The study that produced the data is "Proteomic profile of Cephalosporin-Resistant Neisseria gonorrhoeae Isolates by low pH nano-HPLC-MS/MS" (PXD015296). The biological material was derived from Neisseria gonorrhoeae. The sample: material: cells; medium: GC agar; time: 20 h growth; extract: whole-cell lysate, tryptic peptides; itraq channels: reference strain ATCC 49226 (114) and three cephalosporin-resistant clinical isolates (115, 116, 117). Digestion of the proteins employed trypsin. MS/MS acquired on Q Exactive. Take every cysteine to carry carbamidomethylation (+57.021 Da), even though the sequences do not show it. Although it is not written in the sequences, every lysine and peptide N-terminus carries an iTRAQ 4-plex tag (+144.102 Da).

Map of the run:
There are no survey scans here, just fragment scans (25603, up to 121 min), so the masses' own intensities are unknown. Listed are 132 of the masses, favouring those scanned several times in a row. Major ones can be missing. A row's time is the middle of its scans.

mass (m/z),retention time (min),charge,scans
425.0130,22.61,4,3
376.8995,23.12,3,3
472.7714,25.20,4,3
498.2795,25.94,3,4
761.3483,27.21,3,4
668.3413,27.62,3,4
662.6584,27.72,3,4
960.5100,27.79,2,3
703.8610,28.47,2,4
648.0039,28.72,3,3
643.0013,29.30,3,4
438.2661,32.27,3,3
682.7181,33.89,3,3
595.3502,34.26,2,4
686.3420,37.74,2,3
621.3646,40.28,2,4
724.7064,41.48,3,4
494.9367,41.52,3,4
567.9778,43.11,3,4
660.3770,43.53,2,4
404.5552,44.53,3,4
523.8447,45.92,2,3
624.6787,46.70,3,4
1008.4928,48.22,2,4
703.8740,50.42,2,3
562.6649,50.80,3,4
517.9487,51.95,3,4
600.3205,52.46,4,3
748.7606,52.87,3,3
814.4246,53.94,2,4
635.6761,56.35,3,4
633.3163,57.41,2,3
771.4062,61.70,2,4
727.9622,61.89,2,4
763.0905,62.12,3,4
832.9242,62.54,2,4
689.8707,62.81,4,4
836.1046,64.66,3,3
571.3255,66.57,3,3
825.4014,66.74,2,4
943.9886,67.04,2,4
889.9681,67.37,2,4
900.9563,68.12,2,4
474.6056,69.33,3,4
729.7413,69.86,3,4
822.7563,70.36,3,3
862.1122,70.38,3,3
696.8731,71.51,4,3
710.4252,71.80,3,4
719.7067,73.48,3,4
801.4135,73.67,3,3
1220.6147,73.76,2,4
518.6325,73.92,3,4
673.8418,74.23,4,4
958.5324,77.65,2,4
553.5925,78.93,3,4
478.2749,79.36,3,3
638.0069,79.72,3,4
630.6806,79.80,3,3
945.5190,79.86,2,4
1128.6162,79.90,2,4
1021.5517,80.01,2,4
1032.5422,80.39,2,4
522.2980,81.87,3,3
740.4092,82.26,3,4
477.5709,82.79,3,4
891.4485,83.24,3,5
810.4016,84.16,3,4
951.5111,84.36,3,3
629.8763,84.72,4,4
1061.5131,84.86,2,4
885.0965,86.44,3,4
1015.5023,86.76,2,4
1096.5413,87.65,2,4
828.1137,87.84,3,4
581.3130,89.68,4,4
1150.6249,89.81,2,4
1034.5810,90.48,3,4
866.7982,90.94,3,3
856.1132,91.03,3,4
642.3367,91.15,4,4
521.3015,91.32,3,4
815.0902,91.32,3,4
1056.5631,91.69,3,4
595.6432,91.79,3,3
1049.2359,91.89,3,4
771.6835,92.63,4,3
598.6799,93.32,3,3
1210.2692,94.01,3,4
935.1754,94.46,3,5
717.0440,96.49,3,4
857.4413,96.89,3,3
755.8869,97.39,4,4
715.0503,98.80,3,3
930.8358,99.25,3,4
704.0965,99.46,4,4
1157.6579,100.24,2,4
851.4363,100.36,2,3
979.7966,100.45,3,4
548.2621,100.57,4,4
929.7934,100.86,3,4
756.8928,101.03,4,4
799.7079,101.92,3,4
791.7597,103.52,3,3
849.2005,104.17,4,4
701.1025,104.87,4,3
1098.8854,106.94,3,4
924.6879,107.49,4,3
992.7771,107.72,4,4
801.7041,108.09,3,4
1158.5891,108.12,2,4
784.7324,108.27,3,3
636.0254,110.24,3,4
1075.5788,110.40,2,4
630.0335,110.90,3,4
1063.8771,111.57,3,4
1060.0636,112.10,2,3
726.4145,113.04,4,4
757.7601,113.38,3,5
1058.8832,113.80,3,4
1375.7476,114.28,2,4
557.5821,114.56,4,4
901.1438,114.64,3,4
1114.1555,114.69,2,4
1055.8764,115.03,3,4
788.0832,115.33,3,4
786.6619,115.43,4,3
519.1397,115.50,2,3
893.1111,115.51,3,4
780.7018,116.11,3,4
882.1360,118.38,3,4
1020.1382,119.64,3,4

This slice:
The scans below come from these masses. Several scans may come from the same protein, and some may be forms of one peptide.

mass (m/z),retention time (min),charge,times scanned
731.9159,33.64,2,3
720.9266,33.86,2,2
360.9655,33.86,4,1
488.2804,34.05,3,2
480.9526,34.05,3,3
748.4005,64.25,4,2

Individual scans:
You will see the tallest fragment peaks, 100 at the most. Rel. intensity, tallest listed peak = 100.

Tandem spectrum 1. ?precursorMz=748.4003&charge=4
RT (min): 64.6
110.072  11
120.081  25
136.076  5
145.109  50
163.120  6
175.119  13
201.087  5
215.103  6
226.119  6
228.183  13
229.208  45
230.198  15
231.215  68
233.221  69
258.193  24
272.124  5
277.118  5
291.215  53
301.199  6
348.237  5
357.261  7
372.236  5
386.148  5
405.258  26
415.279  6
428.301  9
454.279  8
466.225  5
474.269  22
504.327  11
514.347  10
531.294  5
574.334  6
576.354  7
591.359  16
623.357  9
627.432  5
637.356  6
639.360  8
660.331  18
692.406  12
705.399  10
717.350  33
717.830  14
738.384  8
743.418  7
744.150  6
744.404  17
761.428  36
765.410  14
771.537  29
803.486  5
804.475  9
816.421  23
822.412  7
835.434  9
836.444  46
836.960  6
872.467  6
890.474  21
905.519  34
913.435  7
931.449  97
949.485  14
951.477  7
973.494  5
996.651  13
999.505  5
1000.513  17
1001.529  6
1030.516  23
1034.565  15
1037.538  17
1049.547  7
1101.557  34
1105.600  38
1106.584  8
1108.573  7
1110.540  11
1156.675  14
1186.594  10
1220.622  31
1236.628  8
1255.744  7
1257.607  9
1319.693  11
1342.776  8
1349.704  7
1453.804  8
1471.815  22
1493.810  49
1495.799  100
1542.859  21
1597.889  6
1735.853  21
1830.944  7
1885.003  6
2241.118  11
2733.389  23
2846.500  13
Peptide call: IVAAKPQCVSEAEVDAETVEKER (confidence 99%)
Peaks accounted for:
1495.799 → precursor²⁺
145.109 → cleaved tag
836.444 → b_13²⁺
1105.600 → y_8
905.519 → y_6
1220.622 → y_9
771.537 → b_5
258.193 → b_1
2733.389 → y_22
1471.815 → b_11
1542.859 → b_12
1735.853 → y_14
744.404 → precursor-NH3⁴⁺ isotope
1034.565 → y_7
230.198 → a_1
1156.675 → b_8
175.119 → y_1
996.651 → b_7
1110.540 → y_18²⁺
1319.693 → y_10
514.347 → int. VAAK
705.399 → y_4
804.475 → y_5
428.301 → b_3
1342.776 → b_10
1453.804 → b_11-H2O
576.354 → y_3
1255.744 → b_9
357.261 → b_2
415.279 → int. AAK
744.150 → precursor-NH3⁴⁺
386.148 → int. PQC

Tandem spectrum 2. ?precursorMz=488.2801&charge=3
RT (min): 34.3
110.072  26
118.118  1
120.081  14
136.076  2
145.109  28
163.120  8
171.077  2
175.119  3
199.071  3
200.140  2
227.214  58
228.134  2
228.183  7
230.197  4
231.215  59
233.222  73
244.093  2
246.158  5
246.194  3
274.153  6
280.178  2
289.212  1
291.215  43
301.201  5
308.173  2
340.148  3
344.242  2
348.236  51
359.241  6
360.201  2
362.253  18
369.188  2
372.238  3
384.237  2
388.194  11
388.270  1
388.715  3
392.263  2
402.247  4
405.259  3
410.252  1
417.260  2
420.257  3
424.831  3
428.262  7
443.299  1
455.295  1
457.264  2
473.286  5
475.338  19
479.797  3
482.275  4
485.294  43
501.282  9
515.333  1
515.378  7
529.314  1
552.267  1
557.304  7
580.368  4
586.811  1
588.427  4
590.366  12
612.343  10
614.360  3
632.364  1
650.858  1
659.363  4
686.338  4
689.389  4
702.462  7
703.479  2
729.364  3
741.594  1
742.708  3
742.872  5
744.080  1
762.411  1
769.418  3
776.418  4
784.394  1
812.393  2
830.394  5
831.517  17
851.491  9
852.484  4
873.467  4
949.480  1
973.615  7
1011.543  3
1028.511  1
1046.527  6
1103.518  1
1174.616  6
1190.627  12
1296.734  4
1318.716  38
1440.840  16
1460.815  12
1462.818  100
Peptide call: YKVGDGIEK and a sodium ion in place of a proton (+21.982 Da), position not fixed by the fragments (confidence 40%)
Peaks accounted for:
1462.818 → precursor
291.215 → y_1
145.109 → cleaved tag
590.366 → y_4
873.467 → b_5
580.368 → b_2
402.247 → y_2-H2O
482.275 → precursor-H2O³⁺
420.257 → y_2
308.173 → b_1
136.076 → immonium Y
280.178 → a_1
784.394 → y_6
515.333 → y_3-H2O
586.811 → b_8²⁺

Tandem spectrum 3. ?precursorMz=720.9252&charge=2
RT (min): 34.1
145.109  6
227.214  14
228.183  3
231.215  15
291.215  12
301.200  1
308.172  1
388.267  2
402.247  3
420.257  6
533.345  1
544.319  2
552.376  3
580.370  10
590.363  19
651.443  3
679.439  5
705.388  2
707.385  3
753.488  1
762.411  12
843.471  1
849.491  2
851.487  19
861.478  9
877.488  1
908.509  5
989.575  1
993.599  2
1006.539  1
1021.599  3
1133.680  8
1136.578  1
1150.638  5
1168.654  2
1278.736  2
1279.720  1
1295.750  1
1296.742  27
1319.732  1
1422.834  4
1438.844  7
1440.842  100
Peptide call: YKVGDGIEK (confidence 99%)
Peaks accounted for:
1440.842 → precursor
590.363 → y_4
851.487 → b_5
291.215 → y_1
762.411 → y_6
580.370 → b_2
861.478 → y_7
1133.680 → y_8
145.109 → cleaved tag
420.257 → y_2
1150.638 → b_8
908.509 → b_6
679.439 → b_3
1021.599 → b_7
552.376 → a_2
651.443 → a_3
402.247 → y_2-H2O
993.599 → a_7
544.319 → int. KVGD
705.388 → y_5
308.172 → b_1
533.345 → y_3
843.471 → y_7-H2O

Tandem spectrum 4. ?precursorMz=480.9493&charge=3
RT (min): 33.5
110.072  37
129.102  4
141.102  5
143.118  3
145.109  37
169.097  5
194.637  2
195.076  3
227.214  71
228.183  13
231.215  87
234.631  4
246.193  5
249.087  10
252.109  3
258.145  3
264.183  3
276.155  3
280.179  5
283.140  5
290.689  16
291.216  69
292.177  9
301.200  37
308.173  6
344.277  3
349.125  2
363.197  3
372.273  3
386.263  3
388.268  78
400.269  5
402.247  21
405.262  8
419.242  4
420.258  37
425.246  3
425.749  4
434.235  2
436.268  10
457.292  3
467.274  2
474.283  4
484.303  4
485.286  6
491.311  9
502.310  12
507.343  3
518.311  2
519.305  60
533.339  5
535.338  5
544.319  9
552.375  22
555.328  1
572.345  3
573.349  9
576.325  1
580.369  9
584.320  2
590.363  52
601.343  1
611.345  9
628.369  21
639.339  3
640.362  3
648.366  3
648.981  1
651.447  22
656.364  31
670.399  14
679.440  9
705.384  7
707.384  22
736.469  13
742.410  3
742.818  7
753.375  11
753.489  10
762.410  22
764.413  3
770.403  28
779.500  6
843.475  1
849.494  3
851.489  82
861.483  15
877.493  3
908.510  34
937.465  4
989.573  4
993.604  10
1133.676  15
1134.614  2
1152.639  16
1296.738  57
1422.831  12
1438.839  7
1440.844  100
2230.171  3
Same neutral mass as scan 3, in a different charge state. Recurring here: that scan's y_1, y_2, y_3, y_4, y_5, y_6, y_7 and y_8.
Peptide call: YKVGDGIEK (confidence 90%)
Peaks accounted for:
1440.844 → precursor
851.489 → b_5
291.216 → y_1
590.363 → y_4
420.258 → y_2
145.109 → cleaved tag
908.510 → b_6
552.375 → a_2
651.447 → a_3
762.410 → y_6
402.247 → y_2-H2O
290.689 → b_2²⁺
1133.676 → y_8
861.483 → y_7
736.469 → b_4
544.319 → int. KVGD
679.440 → b_3
580.369 → b_2
705.384 → y_5
308.173 → b_1
533.339 → y_3
280.179 → a_1
843.475 → y_7-H2O
Likely also present: FLNHNPANPK, charge 3, m/z 480.61; its peaks: y_2 388.268, b_2 405.262, y_3 502.310, b_3 519.305, y_4 573.349, b_4 656.364, y_5 670.399, b_5 770.403

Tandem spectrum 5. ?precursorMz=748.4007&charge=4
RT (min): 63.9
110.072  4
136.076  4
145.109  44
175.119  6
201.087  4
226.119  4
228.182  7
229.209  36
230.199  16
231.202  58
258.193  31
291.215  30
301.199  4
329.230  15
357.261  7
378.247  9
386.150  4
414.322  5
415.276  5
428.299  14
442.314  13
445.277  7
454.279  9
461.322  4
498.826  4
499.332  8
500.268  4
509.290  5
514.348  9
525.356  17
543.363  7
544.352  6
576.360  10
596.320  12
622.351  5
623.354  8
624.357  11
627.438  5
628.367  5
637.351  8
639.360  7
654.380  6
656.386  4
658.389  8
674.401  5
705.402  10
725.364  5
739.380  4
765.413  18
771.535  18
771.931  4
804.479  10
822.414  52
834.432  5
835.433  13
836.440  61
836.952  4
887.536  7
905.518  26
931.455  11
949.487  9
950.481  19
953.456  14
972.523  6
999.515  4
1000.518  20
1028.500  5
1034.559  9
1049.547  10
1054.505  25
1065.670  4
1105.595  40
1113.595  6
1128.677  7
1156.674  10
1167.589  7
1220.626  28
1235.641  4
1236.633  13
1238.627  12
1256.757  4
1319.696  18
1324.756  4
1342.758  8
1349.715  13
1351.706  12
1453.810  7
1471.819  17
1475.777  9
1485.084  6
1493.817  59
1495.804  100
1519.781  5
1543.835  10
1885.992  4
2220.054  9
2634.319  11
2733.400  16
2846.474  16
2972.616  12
Same precursor as scan 1. Recurring here: that scan's y_3, y_4, y_6, y_7, y_8, y_9, y_10 and y_22.
Peptide call: IVAAKPQCVSEAEVDAETVEKER (confidence 99%)
Peaks accounted for:
1495.804 → precursor²⁺
145.109 → cleaved tag
1105.595 → y_8
258.193 → b_1
1220.626 → y_9
905.518 → y_6
771.535 → b_5
1319.696 → y_10
1471.819 → b_11
230.199 → a_1
2733.400 → y_22
428.299 → b_3
2634.319 → y_21
1156.674 → b_8
705.402 → y_4
576.360 → y_3
2220.054 → y_18
1034.559 → y_7
514.348 → int. VAAK
499.332 → b_4
357.261 → b_2
1128.677 → a_8
1453.810 → b_11-H2O
175.119 → y_1
415.276 → int. AAK
1519.781 → y_12
386.150 → int. PQC
771.931 → b_12²⁺
1885.992 → b_15
498.826 → b_7²⁺
1324.756 → b_10-H2O

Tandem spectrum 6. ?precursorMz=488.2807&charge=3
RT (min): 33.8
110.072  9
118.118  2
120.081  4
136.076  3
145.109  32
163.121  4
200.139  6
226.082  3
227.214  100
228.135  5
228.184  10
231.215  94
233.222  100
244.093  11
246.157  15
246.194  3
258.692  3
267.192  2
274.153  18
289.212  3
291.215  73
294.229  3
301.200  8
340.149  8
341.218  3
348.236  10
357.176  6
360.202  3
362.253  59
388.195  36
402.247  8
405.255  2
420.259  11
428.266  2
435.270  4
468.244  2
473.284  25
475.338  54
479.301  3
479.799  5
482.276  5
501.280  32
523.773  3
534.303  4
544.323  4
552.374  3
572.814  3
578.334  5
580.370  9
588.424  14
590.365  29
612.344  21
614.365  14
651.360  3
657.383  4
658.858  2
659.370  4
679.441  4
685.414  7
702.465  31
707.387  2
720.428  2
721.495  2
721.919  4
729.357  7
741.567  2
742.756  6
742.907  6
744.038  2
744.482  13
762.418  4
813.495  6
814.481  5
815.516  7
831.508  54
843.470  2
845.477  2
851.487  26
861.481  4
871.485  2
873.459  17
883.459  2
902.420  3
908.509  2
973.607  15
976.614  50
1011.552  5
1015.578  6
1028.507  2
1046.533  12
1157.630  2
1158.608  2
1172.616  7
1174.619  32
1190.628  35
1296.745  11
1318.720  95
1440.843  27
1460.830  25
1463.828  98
Peptide call: YKVGDGIEK plus a sodium ion in place of a proton (+21.982 Da), site not determined (confidence 40%)
Peaks accounted for:
291.215 → y_1
145.109 → cleaved tag
590.365 → y_4
873.459 → b_5
420.259 → y_2
580.370 → b_2
402.247 → y_2-H2O
1172.616 → b_8
578.334 → y_8²⁺
482.276 → precursor-H2O³⁺
679.441 → b_3
552.374 → a_2
136.076 → immonium Y
883.459 → y_7
845.477 → a_5

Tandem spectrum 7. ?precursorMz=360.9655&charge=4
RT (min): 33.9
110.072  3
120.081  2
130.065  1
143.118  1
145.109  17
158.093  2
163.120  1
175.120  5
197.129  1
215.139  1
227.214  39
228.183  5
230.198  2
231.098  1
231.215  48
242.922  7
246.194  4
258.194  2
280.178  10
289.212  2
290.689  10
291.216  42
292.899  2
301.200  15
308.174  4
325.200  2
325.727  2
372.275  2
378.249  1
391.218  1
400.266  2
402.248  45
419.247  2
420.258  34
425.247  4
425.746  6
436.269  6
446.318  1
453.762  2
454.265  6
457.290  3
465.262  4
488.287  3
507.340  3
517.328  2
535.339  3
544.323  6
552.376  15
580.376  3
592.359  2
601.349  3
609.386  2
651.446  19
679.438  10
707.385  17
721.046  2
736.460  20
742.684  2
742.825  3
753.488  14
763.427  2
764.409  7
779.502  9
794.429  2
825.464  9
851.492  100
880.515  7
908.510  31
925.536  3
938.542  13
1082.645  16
The same neutral mass as scan 3, in a different charge state and at about the same time. The peaks in common include that scan's b_1, b_2, b_3, b_5, b_6, y_1 and y_2.
Peptide call: YKVGDGIEK (confidence 99%)
Peaks accounted for:
851.492 → b_5
402.248 → y_2-H2O
291.216 → y_1
420.258 → y_2
908.510 → b_6
736.460 → b_4
651.446 → a_3
145.109 → cleaved tag
552.376 → a_2
280.178 → a_1
679.438 → b_3
290.689 → b_2²⁺
880.515 → a_6
544.323 → int. KVGD
308.174 → b_1
580.376 → b_2
372.275 → int. KV

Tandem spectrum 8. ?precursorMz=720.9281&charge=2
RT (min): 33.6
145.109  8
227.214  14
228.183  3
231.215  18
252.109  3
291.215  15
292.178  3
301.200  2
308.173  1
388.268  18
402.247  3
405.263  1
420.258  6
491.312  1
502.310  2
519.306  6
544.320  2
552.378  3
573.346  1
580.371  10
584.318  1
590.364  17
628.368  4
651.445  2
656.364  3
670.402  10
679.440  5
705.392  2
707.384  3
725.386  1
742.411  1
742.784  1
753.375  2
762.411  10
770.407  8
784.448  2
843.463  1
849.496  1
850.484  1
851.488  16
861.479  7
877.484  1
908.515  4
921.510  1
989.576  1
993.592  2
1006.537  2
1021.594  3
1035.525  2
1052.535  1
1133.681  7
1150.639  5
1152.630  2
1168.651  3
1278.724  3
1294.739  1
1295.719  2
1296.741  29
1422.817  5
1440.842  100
Same precursor as scan 3. Shared peaks include scan 3's b_8, y_1, y_2, y_4, y_5, y_6, y_7 and y_8.
Peptide call: YKVGDGIEK (confidence 99%)
Peaks accounted for:
1440.842 → precursor
590.364 → y_4
851.488 → b_5
291.215 → y_1
762.411 → y_6
580.371 → b_2
145.109 → cleaved tag
861.479 → y_7
1133.681 → y_8
420.258 → y_2
679.440 → b_3
1150.639 → b_8
908.515 → b_6
552.378 → a_2
1021.594 → b_7
402.247 → y_2-H2O
651.445 → a_3
544.320 → int. KVGD
705.392 → y_5
308.173 → b_1
843.463 → y_7-H2O
Likely also present: FLNHNPANPK, charge 2, m/z 720.40; its peaks: y_2 388.268, b_2 405.263, y_3 502.310, b_3 519.306, y_4 573.346, b_4 656.364, y_5 670.402, b_5 770.407, y_6 784.448, y_7 921.510, b_8 1052.535

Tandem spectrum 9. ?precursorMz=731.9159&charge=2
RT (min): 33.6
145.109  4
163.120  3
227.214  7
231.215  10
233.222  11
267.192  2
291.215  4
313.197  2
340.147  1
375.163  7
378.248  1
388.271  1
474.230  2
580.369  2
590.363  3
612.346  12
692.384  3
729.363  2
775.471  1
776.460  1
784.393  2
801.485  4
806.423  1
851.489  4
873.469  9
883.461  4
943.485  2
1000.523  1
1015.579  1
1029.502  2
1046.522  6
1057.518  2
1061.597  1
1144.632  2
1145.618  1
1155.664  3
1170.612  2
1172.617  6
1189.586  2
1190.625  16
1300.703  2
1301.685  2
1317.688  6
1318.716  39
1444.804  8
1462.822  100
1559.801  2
Peptide call: YKVGDGIEK, carrying a sodium ion in place of a proton (+21.982 Da) at an undetermined site (confidence 40%)
Peaks accounted for:
1462.822 → precursor
873.469 → b_5
1172.617 → b_8
291.215 → y_1
883.461 → y_7
145.109 → cleaved tag
1155.664 → y_8
590.363 → y_4
784.393 → y_6
580.369 → b_2

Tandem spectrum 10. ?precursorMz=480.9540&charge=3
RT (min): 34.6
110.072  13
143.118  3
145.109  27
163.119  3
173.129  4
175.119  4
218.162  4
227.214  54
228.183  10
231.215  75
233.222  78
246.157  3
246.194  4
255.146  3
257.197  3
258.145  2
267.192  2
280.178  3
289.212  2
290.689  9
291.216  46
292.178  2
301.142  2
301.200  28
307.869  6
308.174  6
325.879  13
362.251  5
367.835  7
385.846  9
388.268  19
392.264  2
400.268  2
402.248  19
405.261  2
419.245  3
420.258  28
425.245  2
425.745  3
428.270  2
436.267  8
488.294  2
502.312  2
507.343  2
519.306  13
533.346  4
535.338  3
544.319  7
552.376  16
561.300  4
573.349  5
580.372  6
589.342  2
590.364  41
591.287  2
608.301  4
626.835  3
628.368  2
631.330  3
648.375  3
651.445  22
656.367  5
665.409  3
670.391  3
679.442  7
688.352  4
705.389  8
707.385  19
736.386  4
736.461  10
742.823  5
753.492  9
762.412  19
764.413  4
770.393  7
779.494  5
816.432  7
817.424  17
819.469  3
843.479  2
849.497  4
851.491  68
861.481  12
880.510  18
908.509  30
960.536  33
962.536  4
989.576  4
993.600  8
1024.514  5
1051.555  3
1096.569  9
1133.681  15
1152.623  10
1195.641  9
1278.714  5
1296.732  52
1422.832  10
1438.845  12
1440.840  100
The same neutral mass as scan 8, in a different charge state. The peaks in common include that scan's b_6, y_1, y_2, y_4, y_5, y_6, y_7 and y_8.
Peptide call: YKVGDGIEK (confidence 99%)
Peaks accounted for:
1440.840 → precursor
851.491 → b_5
291.216 → y_1
590.364 → y_4
908.509 → b_6
420.258 → y_2
145.109 → cleaved tag
651.445 → a_3
762.412 → y_6
402.248 → y_2-H2O
880.510 → a_6
552.376 → a_2
1133.681 → y_8
861.481 → y_7
736.461 → b_4
290.689 → b_2²⁺
705.389 → y_5
544.319 → int. KVGD
679.442 → b_3
580.372 → b_2
308.174 → b_1
533.346 → y_3
280.178 → a_1
843.479 → y_7-H2O

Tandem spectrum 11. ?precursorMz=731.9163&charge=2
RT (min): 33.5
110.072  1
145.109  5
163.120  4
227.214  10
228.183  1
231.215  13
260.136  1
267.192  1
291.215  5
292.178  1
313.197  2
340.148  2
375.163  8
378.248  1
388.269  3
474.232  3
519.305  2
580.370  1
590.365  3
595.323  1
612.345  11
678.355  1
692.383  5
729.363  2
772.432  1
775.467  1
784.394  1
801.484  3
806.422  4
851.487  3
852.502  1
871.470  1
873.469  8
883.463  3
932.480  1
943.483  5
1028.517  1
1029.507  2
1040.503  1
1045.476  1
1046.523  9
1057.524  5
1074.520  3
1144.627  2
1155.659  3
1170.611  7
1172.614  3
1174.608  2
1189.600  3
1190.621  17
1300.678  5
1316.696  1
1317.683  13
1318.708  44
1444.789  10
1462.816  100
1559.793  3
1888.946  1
Peptide call: YKVGDGIEK with a sodium ion in place of a proton (+21.982 Da) (unlocalised) (confidence 40%)
Peaks accounted for:
1462.816 → precursor
873.469 → b_5
291.215 → y_1
145.109 → cleaved tag
1172.614 → b_8
1155.659 → y_8
590.365 → y_4
883.463 → y_7
1144.627 → a_8
784.394 → y_6
580.370 → b_2

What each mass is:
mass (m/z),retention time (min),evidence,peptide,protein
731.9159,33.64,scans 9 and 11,"YKVGDGIEK and a sodium ion in place of a proton (+21.982 Da), position not fixed by the fragments (only a guess)","tsf, if the peptide is right"
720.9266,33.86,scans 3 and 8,YKVGDGIEK,tsf
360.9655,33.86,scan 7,YKVGDGIEK,tsf
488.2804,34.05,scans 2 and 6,"YKVGDGIEK plus a sodium ion in place of a proton (+21.982 Da), site not determined (only a guess)","tsf, if the peptide is right"
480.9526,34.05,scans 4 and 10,YKVGDGIEK,tsf
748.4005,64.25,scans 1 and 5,IVAAKPQCVSEAEVDAETVEKER,tsf

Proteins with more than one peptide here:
- Scans 1, 3, 4, 5, 7, 8 and 10: 2 peptides of Elongation factor Ts (tsf, Q5F5F4). These scans cover residues 175-197 and 261-269 of its 284 residues. Scans 2, 6, 9 and 11 may belong here too.